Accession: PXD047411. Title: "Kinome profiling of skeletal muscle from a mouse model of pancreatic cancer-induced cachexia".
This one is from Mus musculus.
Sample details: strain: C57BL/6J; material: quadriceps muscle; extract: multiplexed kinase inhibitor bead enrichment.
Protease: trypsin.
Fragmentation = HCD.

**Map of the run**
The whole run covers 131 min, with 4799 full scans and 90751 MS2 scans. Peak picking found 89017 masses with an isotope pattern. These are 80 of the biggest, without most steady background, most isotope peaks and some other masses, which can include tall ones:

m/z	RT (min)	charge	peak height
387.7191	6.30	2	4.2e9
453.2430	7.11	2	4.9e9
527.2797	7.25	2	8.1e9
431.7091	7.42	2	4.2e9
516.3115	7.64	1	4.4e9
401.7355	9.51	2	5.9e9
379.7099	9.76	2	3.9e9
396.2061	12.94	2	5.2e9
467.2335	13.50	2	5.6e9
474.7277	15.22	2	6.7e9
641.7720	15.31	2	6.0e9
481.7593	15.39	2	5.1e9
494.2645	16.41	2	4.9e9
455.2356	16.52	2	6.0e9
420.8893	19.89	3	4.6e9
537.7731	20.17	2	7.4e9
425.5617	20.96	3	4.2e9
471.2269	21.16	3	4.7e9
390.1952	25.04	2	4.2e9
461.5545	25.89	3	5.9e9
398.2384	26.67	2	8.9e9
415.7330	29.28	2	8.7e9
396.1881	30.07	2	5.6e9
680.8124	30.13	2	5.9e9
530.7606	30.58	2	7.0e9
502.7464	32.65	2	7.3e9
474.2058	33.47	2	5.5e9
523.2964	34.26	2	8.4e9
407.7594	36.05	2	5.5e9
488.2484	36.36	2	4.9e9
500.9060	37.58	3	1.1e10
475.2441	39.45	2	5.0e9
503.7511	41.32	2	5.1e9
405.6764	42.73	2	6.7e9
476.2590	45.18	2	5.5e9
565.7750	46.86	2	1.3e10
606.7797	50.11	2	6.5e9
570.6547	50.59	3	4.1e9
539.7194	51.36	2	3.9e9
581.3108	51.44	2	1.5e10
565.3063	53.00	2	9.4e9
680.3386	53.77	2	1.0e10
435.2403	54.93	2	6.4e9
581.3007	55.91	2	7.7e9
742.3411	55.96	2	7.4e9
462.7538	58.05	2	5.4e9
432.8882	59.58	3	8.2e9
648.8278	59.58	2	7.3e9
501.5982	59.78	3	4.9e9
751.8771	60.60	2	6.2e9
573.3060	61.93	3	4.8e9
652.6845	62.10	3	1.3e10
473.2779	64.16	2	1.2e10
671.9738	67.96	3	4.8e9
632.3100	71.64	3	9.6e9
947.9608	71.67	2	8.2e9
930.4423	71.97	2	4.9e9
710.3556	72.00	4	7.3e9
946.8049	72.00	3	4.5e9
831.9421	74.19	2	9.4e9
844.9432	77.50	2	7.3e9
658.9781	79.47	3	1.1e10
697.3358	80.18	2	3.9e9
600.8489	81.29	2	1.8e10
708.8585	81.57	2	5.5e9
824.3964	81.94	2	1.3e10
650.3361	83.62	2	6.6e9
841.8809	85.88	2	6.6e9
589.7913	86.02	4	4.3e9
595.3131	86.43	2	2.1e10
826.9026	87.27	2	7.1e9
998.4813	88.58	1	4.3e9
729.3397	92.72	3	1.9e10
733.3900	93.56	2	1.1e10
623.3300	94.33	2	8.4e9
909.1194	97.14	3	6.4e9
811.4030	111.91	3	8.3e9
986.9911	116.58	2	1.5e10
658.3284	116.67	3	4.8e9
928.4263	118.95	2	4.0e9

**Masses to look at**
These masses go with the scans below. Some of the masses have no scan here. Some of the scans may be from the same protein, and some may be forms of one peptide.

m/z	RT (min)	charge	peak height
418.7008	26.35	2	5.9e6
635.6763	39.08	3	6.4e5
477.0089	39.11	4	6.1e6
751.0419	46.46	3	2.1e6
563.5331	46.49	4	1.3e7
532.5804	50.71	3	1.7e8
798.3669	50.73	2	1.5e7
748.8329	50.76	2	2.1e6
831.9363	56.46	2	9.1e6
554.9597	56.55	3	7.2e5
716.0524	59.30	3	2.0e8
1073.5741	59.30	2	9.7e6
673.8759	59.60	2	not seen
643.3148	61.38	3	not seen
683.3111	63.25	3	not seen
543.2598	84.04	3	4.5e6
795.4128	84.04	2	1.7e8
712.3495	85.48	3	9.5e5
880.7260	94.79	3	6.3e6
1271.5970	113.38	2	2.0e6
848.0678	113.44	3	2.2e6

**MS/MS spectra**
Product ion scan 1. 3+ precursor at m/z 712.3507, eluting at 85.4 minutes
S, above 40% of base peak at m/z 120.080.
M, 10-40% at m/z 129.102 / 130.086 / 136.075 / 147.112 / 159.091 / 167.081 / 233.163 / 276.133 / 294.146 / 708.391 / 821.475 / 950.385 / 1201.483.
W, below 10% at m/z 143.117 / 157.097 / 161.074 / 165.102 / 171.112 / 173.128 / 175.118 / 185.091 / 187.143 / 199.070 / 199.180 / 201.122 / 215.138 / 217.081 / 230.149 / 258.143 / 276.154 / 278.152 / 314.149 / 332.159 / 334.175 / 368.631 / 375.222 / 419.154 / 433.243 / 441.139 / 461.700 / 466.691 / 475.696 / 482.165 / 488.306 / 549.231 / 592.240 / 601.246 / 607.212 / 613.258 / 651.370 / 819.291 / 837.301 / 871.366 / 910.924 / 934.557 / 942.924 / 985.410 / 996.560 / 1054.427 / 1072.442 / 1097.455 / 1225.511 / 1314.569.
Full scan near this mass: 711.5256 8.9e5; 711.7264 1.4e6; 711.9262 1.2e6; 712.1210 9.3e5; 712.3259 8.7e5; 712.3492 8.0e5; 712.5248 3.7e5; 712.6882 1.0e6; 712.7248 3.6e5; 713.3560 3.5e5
Candidate: WNRPDSDGGSEIIGYIVEK [0.99]
Source protein: Titin (Ttn, A2ASS6)
Fragment matches: 147.112: y1, 276.154: y2, 375.222: y3, 488.306: y4, 651.370: y5, 708.391: y6, 821.475: y7, 934.557: y8, 871.366: b7, 985.410: b9, 1072.442: b10, 1201.483: b11, 601.246: b11^2, 1314.569: b12, 129.102: y1-H2O, 130.086: y1-NH3, 258.143: y2-H2O, 1054.427: b10-H2O, 592.240: b11-H2O^2, 334.175: IGY internal, 433.243: GYIV internal, 136.075: immonium Y, 159.091: immonium W

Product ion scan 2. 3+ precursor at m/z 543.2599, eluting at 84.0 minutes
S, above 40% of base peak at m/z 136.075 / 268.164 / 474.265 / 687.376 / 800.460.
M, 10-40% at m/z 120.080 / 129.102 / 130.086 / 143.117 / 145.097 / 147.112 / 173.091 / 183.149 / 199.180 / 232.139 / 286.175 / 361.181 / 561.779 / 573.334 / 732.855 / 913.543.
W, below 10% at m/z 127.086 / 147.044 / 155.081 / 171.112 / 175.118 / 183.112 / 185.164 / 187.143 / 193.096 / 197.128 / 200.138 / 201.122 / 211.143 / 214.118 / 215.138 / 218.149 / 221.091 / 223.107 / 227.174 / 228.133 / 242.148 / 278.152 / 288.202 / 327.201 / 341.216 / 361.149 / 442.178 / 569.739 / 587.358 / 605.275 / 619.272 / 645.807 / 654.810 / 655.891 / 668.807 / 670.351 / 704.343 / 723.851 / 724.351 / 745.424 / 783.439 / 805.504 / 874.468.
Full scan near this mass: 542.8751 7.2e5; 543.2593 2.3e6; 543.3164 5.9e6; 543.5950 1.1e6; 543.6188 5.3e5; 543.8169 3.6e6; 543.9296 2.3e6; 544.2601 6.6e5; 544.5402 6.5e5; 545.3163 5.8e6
Candidate: YGVGEPLESAPVLMK plus a calcium ion in place of two protons (+37.947 Da), site not determined [0.75]
Source protein: Titin (Ttn, A2ASS6), if the peptide is right
Fragment matches: 147.112: y1, 278.152: y2, 587.358: y5, 745.424: y7, 561.779: y10^2, 654.810: y12^2, 704.343: y13^2, 732.855: y14^2, 221.091: b2, 129.102: y1-H2O, 130.086: y1-NH3, 645.807: y12-H2O^2, 723.851: y14-H2O^2, 193.096: a2, 214.118: GVG internal, 268.164: APV internal, 136.075: immonium Y, 724.351: y14-H2O^2 13C

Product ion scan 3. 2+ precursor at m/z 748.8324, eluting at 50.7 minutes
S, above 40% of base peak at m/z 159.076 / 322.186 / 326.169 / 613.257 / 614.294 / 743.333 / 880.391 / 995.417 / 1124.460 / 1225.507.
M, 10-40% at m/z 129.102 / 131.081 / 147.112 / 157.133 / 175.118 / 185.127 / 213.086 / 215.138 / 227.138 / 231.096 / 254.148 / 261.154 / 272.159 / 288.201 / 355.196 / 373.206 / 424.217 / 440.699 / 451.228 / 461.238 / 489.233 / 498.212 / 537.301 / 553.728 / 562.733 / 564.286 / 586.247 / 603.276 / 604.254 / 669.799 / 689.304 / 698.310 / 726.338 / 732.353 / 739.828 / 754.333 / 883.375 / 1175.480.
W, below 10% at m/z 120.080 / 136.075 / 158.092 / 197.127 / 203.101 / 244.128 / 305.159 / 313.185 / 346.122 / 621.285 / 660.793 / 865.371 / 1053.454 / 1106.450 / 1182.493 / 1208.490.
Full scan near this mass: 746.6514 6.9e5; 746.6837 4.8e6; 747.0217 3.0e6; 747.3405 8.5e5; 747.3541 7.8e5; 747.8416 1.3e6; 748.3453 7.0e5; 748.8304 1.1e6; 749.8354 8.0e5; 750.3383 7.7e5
Candidate: TGLTEDHEYEFR [0.99]
Source protein: Titin (Ttn, A2ASS6)
Fragment matches: 175.118: y1, 322.186: y2, 451.228: y3, 614.294: y4, 743.333: y5, 880.391: y6, 440.699: y6^2, 995.417: y7, 498.212: y7^2, 1124.460: y8, 562.733: y8^2, 1225.507: y9, 613.257: y9^2, 669.799: y10^2, 698.310: y11^2, 159.076: b2, 272.159: b3, 373.206: b4, 754.333: b7, 883.375: b8, 1175.480: b10, 158.092: y1-NH3, 305.159: y2-NH3, 1106.450: y8-H2O, 553.728: y8-H2O^2, 1208.490: y9-NH3, 604.254: y9-H2O^2, 660.793: y10-H2O^2, 689.304: y11-H2O^2, 254.148: b3-H2O, 355.196: b4-H2O, 865.371: b8-H2O, 131.081: a2, 726.338: a7, 739.828: prec-H2O^2, 197.127: LT-H2O internal, 203.101: TE-CO internal, 213.086: TE-H2O internal, 215.138: LT internal, 231.096: TE internal, 346.122: TED internal, 120.080: immonium F, 136.075: immonium Y

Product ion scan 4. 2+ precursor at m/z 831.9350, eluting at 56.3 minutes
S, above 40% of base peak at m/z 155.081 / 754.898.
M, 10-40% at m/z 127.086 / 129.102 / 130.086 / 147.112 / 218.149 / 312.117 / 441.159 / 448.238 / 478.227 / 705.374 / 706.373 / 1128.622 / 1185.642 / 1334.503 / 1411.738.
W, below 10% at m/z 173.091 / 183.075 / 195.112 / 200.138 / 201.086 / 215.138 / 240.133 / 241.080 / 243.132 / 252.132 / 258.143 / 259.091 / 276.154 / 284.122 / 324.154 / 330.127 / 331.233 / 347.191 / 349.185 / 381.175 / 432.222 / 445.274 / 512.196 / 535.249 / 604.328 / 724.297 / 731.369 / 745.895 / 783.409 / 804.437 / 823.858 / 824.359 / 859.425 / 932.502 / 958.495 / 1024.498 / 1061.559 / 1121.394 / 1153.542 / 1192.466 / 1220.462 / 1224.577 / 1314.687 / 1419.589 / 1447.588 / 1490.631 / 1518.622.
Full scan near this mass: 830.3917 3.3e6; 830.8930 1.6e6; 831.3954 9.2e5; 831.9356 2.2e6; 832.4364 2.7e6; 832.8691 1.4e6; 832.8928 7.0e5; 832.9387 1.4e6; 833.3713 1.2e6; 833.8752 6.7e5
Candidate: PGPPEGPVQVTGVTAEK [0.99]
Source protein: Titin (Ttn, A2ASS6)
Fragment matches: 147.112: y1, 276.154: y2, 347.191: y3, 448.238: y4, 604.328: y6, 705.374: y7, 804.437: y8, 932.502: y9, 1128.622: y11, 1185.642: y12, 1314.687: y13, 1411.738: y14, 706.373: y14^2, 754.898: y15^2, 783.409: y16^2, 155.081: b2, 252.132: b3, 349.185: b4, 478.227: b5, 535.249: b6, 731.369: b8, 859.425: b9, 958.495: b10, 129.102: y1-H2O, 130.086: y1-NH3, 258.143: y2-H2O, 745.895: y15-H2O^2, 127.086: a2, 173.091: TA internal, 183.075: AE-H2O internal, 195.112: PP internal, 201.086: AE internal, 284.122: PEG internal, 324.154: PPE internal, 381.175: GPPE internal

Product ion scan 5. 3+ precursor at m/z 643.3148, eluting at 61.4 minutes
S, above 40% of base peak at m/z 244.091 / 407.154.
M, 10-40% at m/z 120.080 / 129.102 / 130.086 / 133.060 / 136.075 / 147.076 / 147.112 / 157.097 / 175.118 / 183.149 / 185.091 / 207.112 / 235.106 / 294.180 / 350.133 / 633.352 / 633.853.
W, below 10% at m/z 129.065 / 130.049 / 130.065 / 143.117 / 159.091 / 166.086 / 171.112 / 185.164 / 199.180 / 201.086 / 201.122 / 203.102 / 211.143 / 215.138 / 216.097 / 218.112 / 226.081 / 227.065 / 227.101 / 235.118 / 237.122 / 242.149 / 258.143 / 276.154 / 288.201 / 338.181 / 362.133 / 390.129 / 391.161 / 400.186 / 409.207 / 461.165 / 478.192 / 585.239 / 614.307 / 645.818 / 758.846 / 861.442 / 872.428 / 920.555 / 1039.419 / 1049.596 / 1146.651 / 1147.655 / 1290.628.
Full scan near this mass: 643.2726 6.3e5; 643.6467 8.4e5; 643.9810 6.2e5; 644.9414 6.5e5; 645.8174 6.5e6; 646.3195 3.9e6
Candidate: SPPLQDGGSDISHYVVEK [0.90]
Source protein: Titin (Ttn, A2ASS6)
Fragment matches: 147.112: y1, 276.154: y2, 861.442: y7, 1290.628: y12, 645.818: y12^2, 872.428: y16^2, 614.307: y17^3, 185.091: b2, 129.102: y1-H2O, 130.086: y1-NH3, 258.143: y2-H2O, 758.846: y14-NH3^2, 157.097: a2, 338.181: ISH internal, 136.075: immonium Y

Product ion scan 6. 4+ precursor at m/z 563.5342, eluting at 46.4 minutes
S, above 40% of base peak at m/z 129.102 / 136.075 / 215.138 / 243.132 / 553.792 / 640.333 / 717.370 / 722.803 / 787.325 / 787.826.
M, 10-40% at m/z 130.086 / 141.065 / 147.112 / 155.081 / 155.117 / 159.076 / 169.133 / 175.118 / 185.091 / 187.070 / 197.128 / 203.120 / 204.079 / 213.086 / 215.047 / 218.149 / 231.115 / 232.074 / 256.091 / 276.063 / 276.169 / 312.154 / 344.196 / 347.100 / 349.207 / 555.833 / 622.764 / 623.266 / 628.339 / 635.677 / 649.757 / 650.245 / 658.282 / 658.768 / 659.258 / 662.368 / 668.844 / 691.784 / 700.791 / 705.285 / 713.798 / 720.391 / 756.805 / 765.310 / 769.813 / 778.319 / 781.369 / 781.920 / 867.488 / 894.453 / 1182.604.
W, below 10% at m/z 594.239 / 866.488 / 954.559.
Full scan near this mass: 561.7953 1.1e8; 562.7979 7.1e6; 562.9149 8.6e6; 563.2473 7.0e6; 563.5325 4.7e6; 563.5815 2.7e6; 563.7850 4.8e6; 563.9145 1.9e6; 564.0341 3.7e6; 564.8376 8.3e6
Candidate: AC(cam)DPVFKPGPPTNAHVVDTTK [0.99]
Source protein: Titin (Ttn, A2ASS6)
Fragment matches: 147.112: y1, 349.207: y3, 662.368: y6, 1182.604: y11, 640.333: y12^2, 668.844: y13^2, 717.370: y14^2, 635.677: y18^3, 232.074: b2, 347.100: b3, 894.453: b17^2, 129.102: y1-H2O, 130.086: y1-NH3, 204.079: a2

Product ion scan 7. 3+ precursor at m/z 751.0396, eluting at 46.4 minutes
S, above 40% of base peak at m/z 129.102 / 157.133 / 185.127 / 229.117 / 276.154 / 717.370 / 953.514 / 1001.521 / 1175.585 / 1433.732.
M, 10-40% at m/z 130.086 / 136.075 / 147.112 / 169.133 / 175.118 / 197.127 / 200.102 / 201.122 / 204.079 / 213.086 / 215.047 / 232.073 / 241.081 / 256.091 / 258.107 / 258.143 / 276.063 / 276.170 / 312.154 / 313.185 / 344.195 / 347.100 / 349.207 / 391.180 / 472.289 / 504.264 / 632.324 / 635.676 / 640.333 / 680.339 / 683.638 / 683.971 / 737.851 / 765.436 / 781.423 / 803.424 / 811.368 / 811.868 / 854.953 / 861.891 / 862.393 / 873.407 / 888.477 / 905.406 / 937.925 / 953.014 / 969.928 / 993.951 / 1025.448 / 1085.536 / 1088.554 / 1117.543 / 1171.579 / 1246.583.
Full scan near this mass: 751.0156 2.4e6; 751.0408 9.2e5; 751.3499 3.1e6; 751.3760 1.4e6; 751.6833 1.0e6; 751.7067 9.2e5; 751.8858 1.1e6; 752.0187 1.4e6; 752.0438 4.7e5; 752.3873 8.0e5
Same neutral mass as scan 6, in a different charge state and at about the same time. Shared peaks include scan 6's b2, b3, y1, y3, y12^2, y14^2 and y18^3.
Candidate: AC(cam)DPVFKPGPPTNAHVVDTTK [0.90]
Source protein: Titin (Ttn, A2ASS6)
Fragment matches: 147.112: y1, 349.207: y3, 640.333: y12^2, 1433.732: y14, 717.370: y14^2, 781.423: y15^2, 854.953: y16^2, 953.014: y18^2, 635.676: y18^3, 232.073: b2, 347.100: b3, 129.102: y1-H2O, 130.086: y1-NH3, 1001.521: y19-H2O^2, 204.079: a2, 312.154: DPV internal, 344.195: PVF internal, 472.289: PVFK internal, 953.514: y18^2 13C

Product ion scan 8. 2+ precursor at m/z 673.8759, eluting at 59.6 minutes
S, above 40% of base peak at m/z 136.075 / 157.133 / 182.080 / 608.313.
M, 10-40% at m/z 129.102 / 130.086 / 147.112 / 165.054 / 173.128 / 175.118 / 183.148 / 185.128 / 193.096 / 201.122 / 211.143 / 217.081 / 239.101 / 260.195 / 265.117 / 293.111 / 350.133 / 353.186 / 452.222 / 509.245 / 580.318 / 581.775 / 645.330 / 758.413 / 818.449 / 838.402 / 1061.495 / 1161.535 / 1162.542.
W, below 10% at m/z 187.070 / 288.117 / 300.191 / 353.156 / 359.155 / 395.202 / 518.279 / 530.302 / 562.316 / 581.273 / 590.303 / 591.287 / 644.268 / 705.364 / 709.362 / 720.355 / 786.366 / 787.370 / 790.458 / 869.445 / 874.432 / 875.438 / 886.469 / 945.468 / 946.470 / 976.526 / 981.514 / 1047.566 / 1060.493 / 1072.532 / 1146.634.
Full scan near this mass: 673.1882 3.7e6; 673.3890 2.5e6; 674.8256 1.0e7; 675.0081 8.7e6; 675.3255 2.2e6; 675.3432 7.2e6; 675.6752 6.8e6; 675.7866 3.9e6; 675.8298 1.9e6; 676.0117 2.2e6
Candidate: TVVASEVVTNSLK [0.90]
Source protein: Titin (Ttn, A2ASS6)
Fragment matches: 147.112: y1, 260.195: y2, 562.316: y5, 976.526: y9, 1047.566: y10, 1146.634: y11, 201.122: b2, 300.191: b3, 129.102: y1-H2O, 130.086: y1-NH3, 173.128: a2

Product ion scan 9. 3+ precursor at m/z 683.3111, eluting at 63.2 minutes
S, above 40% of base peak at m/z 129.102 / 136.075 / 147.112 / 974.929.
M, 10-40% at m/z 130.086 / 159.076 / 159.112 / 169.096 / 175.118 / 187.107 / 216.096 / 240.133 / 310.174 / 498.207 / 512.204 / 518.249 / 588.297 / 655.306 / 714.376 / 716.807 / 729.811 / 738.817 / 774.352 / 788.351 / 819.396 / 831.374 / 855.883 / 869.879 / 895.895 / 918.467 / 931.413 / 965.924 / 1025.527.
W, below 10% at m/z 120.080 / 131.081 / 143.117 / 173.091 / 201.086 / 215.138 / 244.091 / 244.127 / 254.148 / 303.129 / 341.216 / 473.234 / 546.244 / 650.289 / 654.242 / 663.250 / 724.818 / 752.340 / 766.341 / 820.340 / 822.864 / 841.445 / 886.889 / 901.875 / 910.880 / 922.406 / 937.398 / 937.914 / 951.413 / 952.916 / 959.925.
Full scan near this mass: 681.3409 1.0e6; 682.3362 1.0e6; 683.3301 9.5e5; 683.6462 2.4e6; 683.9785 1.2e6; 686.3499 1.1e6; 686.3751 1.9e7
Candidate: VSAENAAGVGEPSPATVYYK and a calcium ion in place of two protons (+37.947 Da), position not fixed by the fragments [0.90]
Source protein: Titin (Ttn, A2ASS6)
Fragment matches: 147.112: y1, 310.174: y2, 473.234: y3, 841.445: y7, 1025.527: y9, 774.352: y15^2, 831.374: y16^2, 895.895: y17^2, 931.413: y18^2, 974.929: y19^2, 650.289: y19^3, 187.107: b2, 129.102: y1-H2O, 130.086: y1-NH3, 822.864: y16-NH3^2, 886.889: y17-H2O^2, 922.406: y18-H2O^2, 965.924: y19-H2O^2, 169.096: b2-H2O, 240.133: b3-H2O, 159.112: a2, 131.081: SA-CO internal, 159.076: SA internal, 173.091: AT internal, 201.086: AE internal, 216.096: EN-CO internal, 244.091: EN internal, 136.075: immonium Y

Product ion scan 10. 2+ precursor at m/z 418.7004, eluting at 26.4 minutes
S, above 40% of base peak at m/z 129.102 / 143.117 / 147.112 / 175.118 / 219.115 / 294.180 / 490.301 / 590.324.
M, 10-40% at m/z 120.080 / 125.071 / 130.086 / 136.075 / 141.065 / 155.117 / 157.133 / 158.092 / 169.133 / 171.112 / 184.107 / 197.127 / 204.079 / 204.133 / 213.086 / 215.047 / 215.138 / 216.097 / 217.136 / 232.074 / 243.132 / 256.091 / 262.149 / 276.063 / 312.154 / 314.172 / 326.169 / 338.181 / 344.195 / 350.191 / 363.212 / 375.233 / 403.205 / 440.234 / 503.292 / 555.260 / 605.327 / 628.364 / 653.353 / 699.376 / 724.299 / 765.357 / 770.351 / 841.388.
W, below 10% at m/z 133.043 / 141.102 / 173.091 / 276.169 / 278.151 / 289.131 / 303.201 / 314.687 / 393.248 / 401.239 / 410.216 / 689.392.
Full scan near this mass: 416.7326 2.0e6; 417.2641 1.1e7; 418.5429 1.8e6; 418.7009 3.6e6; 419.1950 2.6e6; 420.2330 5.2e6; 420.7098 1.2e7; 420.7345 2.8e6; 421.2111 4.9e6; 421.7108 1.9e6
Candidate: AC(cam)DPVFK [0.99]
Source protein: Titin (Ttn, A2ASS6)
Fragment matches: 147.112: y1, 294.180: y2, 393.248: y3, 490.301: y4, 605.327: y5, 765.357: y6, 232.074: b2, 129.102: y1-H2O, 130.086: y1-NH3, 276.169: y2-H2O, 204.079: a2, 312.154: DPV internal, 344.195: PVF internal, 120.080: immonium F, 133.043: immonium C(cam)

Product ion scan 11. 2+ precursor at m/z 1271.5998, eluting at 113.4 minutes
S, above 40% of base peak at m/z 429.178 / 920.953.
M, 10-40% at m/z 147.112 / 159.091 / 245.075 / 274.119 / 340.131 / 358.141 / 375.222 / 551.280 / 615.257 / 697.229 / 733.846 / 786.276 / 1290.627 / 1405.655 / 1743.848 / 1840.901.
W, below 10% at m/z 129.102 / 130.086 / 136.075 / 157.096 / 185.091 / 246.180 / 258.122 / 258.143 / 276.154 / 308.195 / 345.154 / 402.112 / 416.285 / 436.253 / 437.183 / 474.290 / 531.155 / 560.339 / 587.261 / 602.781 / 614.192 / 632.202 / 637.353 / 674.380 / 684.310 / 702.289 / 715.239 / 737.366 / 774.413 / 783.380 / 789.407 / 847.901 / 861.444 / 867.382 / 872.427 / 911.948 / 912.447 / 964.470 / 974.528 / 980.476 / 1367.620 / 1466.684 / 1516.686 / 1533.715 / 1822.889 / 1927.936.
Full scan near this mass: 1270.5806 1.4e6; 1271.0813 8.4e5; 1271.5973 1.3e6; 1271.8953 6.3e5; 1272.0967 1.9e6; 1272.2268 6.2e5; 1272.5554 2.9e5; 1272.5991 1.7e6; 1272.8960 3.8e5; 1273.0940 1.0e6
Relative to scan 5, this peptide measures about 614.26 Da heavier. Shared peaks include scan 5's y1, y2, y7, y12 and y16^2.
Candidate: C(pyrocam)TLAWSPPLQDGGSDISHYVVEK [0.70]
Source protein: Titin (Ttn, A2ASS6), if the peptide is right
Fragment matches: 147.112: y1, 276.154: y2, 375.222: y3, 474.290: y4, 637.353: y5, 774.413: y6, 861.444: y7, 974.528: y8, 1290.627: y12, 1405.655: y13, 1533.715: y14, 1743.848: y16, 872.427: y16^2, 1840.901: y17, 920.953: y17^2, 1927.936: y18, 964.470: y18^2, 358.141: b3, 429.178: b4, 615.257: b5, 702.289: b6, 129.102: y1-H2O, 130.086: y1-NH3, 258.143: y2-H2O, 1516.686: y14-NH3, 1822.889: y17-H2O, 911.948: y17-H2O^2, 912.447: y17-NH3^2, 340.131: b3-H2O, 587.261: a5, 157.096: SP-CO internal, 185.091: SP internal, 258.122: AW internal, 274.119: WS internal, 308.195: PPL internal, 345.154: AWS internal, 436.253: PPLQ internal, 551.280: PPLQD internal, 136.075: immonium Y, 159.091: immonium W

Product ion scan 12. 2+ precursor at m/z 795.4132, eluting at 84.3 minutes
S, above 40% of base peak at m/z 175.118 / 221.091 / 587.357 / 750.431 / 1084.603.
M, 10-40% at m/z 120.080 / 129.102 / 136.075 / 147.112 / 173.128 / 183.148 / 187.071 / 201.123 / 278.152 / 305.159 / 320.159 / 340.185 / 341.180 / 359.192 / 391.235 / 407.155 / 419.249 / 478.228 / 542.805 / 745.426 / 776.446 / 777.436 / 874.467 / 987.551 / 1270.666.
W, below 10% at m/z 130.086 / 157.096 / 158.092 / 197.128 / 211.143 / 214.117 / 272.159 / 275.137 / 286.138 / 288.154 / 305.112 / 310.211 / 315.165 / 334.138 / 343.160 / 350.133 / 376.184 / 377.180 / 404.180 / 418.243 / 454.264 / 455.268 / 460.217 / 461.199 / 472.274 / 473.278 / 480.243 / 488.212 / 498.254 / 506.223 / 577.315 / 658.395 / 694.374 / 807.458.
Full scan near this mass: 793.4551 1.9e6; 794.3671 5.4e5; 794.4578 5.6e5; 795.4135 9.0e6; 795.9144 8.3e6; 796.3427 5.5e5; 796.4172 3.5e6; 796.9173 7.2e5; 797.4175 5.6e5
Candidate: YGVGEPLESAPVLMK [0.99]
Source protein: Titin (Ttn, A2ASS6)
Fragment matches: 147.112: y1, 278.152: y2, 391.235: y3, 587.357: y5, 658.395: y6, 745.426: y7, 874.467: y8, 987.551: y9, 1084.603: y10, 542.805: y10^2, 1270.666: y12, 221.091: b2, 320.159: b3, 377.180: b4, 506.223: b5, 129.102: y1-H2O, 130.086: y1-NH3, 473.278: y4-NH3, 488.212: b5-H2O, 478.228: a5, 157.096: GV internal, 183.148: PL-CO internal, 187.071: GE internal, 197.128: PV internal, 211.143: PL internal, 214.117: GVG internal, 286.138: VGE internal, 310.211: PVL internal, 340.185: EPL internal, 343.160: GVGE internal, 498.254: PLESA internal, 136.075: immonium Y

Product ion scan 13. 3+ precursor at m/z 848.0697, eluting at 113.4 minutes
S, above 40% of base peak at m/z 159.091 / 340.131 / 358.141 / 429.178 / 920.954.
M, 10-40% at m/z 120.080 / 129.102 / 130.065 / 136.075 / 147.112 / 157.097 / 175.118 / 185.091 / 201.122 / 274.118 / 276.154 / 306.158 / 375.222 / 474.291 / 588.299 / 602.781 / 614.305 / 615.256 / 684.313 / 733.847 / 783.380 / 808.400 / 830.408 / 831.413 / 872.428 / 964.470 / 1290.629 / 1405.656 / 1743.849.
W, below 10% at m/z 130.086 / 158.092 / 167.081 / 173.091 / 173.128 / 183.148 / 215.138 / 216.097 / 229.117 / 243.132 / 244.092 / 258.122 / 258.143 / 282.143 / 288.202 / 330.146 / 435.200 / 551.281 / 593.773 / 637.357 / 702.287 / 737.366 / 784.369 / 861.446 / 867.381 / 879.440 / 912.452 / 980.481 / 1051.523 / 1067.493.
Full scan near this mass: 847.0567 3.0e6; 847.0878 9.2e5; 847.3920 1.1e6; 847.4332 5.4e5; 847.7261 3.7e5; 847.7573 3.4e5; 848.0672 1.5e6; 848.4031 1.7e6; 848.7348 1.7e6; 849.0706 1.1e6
Compared with scan 5, this peptide measures about 614.26 Da heavier. Recurring here: that scan's y1, y2, y7, y12 and y16^2.
Candidate: C(pyrocam)TLAWSPPLQDGGSDISHYVVEK [0.70]
Source protein: Titin (Ttn, A2ASS6), if the peptide is right
Fragment matches: 147.112: y1, 276.154: y2, 375.222: y3, 474.291: y4, 637.357: y5, 861.446: y7, 1290.629: y12, 1405.656: y13, 1743.849: y16, 872.428: y16^2, 920.954: y17^2, 964.470: y18^2, 358.141: b3, 429.178: b4, 615.256: b5, 702.287: b6, 129.102: y1-H2O, 130.086: y1-NH3, 258.143: y2-H2O, 340.131: b3-H2O, 330.146: a3, 157.097: SP-CO internal, 167.081: SP-H2O internal, 173.128: IS-CO internal, 185.091: SP internal, 201.122: IS internal, 215.138: TL internal, 216.097: QD-CO internal, 229.117: DI internal, 244.092: QD internal, 258.122: AW internal, 274.118: WS internal, 282.143: SPP internal, 551.281: PPLQD internal, 136.075: immonium Y, 159.091: immonium W

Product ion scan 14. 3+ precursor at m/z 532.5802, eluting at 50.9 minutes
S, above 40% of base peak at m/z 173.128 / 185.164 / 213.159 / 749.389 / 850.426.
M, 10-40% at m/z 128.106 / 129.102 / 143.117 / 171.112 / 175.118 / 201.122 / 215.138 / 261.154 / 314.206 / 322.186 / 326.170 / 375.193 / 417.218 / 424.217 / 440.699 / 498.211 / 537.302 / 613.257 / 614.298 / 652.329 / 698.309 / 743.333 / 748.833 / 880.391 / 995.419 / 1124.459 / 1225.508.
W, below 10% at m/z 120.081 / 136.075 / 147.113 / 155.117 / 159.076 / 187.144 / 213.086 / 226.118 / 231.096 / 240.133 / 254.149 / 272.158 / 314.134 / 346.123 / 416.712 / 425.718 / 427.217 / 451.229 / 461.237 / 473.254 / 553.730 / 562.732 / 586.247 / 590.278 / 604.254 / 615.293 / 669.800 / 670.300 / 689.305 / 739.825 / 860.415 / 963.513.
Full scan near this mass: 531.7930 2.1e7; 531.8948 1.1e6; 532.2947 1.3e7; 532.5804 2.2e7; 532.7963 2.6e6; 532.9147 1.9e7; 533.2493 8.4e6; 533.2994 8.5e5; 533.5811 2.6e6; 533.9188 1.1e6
Relative to scan 3, this peptide measures about 99.07 Da heavier. Recurring here: scan 3's y7, y7^2, y8, y8^2, y9, y9^2, y10^2 and y11^2.
Candidate: VTGLTEDHEYEFR [0.99]
Source protein: Titin (Ttn, A2ASS6)
Fragment matches: 175.118: y1, 322.186: y2, 451.229: y3, 226.118: y3^2, 743.333: y5, 880.391: y6, 440.699: y6^2, 995.419: y7, 498.211: y7^2, 1124.459: y8, 562.732: y8^2, 1225.508: y9, 613.257: y9^2, 669.800: y10^2, 698.309: y11^2, 748.833: y12^2, 201.122: b2, 553.730: y8-H2O^2, 604.254: y9-H2O^2, 689.305: y11-H2O^2, 739.825: y12-H2O^2, 240.133: b3-H2O, 173.128: a2, 143.117: GL-CO internal, 159.076: TG internal, 171.112: GL internal, 187.144: LT-CO internal, 213.086: TE-H2O internal, 215.138: LT internal, 231.096: TE internal, 254.149: TGL-H2O internal, 272.158: TGL internal, 346.123: TED internal, 120.081: immonium F, 136.075: immonium Y, 670.300: y10^2 13C
Probably mixed in: VLTPDLYNK (2+), giving 147.113: y1, 213.159: b2, 261.154: y2, 314.206: b3, 424.217: y3, 537.302: y4, 652.329: y5, 850.426: y7, 963.513: y8

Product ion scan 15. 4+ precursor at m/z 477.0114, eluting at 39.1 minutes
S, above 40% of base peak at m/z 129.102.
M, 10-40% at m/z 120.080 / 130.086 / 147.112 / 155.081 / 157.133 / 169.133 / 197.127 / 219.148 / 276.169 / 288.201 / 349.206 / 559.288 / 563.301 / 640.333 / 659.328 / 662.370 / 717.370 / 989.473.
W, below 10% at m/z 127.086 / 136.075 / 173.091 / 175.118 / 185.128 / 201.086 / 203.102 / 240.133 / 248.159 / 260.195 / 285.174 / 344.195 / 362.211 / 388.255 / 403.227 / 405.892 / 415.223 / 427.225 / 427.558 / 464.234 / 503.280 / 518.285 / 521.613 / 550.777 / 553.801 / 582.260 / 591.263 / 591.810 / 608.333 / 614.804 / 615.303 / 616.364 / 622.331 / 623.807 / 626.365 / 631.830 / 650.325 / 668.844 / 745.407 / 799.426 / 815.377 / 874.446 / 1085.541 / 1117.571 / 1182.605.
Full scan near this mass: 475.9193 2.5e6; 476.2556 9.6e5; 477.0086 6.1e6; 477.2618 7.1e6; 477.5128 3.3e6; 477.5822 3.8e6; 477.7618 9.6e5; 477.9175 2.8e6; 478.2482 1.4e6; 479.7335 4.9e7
Against scan 7, this peptide measures about 346.08 Da lighter. The peaks in common include scan 7's y1, y3, y12^2 and y14^2.
Candidate: PVFKPGPPTNAHVVDTTK [0.99]
Source protein: Titin (Ttn, A2ASS6)
Fragment matches: 147.112: y1, 248.159: y2, 349.206: y3, 464.234: y4, 563.301: y5, 662.370: y6, 799.426: y7, 1182.605: y11, 591.810: y11^2, 640.333: y12^2, 427.225: y12^3, 668.844: y13^2, 717.370: y14^2, 197.127: b2, 344.195: b3, 285.174: b5^2, 626.365: b6, 362.211: b7^2, 518.285: b10^2, 553.801: b11^2, 622.331: b12^2, 415.223: b12^3, 129.102: y1-H2O, 130.086: y1-NH3, 276.169: b5-H2O^2, 169.133: a2, 127.086: PG-CO internal, 155.081: PG internal, 203.102: TT internal, 120.080: immonium F, 427.558: y12^3 13C

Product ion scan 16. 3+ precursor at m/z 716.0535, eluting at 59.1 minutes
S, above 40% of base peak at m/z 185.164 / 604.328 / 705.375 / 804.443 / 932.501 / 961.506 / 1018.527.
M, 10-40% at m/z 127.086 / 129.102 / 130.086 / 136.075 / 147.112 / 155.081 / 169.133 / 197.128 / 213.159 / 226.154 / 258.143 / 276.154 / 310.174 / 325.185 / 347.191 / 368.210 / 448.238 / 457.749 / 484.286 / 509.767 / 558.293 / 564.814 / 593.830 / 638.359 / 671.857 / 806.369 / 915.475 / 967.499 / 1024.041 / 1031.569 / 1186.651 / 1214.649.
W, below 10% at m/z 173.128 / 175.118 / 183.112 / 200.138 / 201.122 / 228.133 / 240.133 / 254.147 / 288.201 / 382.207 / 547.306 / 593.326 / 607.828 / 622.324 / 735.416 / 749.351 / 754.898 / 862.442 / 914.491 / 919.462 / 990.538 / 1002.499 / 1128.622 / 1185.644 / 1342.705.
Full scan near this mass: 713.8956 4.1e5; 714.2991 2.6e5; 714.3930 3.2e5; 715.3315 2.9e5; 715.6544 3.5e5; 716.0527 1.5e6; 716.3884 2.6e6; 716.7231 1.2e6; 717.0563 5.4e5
Relative to scan 4, the neutral mass is about 483.28 Da heavier. The peaks in common include scan 4's y4, y6, y7, y8, y9, y11, y12 and y15^2. Moved by the same mass: scan 4's b2 to 638.359 (b6 here), b3 to 735.416 (b7 here), b5 to 961.506 (b9 here), b6 to 1018.527 (b10 here), b8 to 1214.649 (b12 here).
Candidate: VLDRPGPPEGPVQVTGVTAEK [0.99]
Source protein: Titin (Ttn, A2ASS6)
Fragment matches: 147.112: y1, 276.154: y2, 347.191: y3, 448.238: y4, 547.306: y5, 604.328: y6, 705.375: y7, 804.443: y8, 932.501: y9, 1031.569: y10, 1128.622: y11, 564.814: y11^2, 1185.644: y12, 593.326: y12^2, 754.898: y15^2, 967.499: y19^2, 1024.041: y20^2, 213.159: b2, 484.286: b4, 638.359: b6, 735.416: b7, 368.210: b7^2, 961.506: b9, 1018.527: b10, 509.767: b10^2, 558.293: b11^2, 1214.649: b12, 607.828: b12^2, 1342.705: b13, 671.857: b13^2, 129.102: y1-H2O, 130.086: y1-NH3, 258.143: y2-H2O, 914.491: y9-H2O, 915.475: y9-NH3, 457.749: y9-H2O^2, 310.174: b3-H2O, 185.164: a2, 990.538: a10, 1186.651: a12, 127.086: PG-CO internal, 155.081: PG internal, 169.133: PV-CO internal, 173.128: VT-CO internal, 183.112: VT-H2O internal, 197.128: PV internal, 200.138: VQ-CO internal, 201.122: VT internal, 228.133: VQ internal, 254.147: GPV internal, 325.185: PVQ internal, 382.207: GPVQ internal

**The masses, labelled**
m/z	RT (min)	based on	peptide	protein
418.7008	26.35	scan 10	AC(cam)DPVFK	Ttn
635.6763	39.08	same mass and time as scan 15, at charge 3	PVFKPGPPTNAHVVDTTK	Ttn
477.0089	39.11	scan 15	PVFKPGPPTNAHVVDTTK	Ttn
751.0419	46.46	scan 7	AC(cam)DPVFKPGPPTNAHVVDTTK	Ttn
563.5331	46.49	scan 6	AC(cam)DPVFKPGPPTNAHVVDTTK	Ttn
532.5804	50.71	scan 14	VTGLTEDHEYEFR	Ttn
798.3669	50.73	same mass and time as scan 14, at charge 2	VTGLTEDHEYEFR	Ttn
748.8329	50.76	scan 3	TGLTEDHEYEFR	Ttn
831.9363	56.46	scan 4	PGPPEGPVQVTGVTAEK	Ttn
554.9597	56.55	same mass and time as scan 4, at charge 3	PGPPEGPVQVTGVTAEK	Ttn
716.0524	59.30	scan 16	VLDRPGPPEGPVQVTGVTAEK	Ttn
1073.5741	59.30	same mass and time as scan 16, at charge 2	VLDRPGPPEGPVQVTGVTAEK	Ttn
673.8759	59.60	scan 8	TVVASEVVTNSLK	Ttn
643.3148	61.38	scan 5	SPPLQDGGSDISHYVVEK	Ttn
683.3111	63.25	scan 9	VSAENAAGVGEPSPATVYYK, carrying a calcium ion in place of two protons (+37.947 Da) at an undetermined site	Ttn
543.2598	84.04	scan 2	YGVGEPLESAPVLMK, carrying a calcium ion in place of two protons (+37.947 Da) at an undetermined site (uncertain)	Ttn, if the peptide is right
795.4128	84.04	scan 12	YGVGEPLESAPVLMK	Ttn
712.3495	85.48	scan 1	WNRPDSDGGSEIIGYIVEK	Ttn
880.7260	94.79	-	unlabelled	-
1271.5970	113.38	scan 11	C(pyrocam)TLAWSPPLQDGGSDISHYVVEK (uncertain)	Ttn, if the peptide is right
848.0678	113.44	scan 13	C(pyrocam)TLAWSPPLQDGGSDISHYVVEK (uncertain)	Ttn, if the peptide is right

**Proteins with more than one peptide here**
- Scans 1, 3, 4, 5, 6, 7, 8, 9, 10, 12, 14, 15 and 16: 12 peptides of Titin (Ttn, A2ASS6). These scans cover residues 25504-25524, 25530-25547, 25556-25568, 25588-25602, 25628-25646 and 25669-25722 of its 35213 residues. Scans 2, 11 and 13 may belong here too.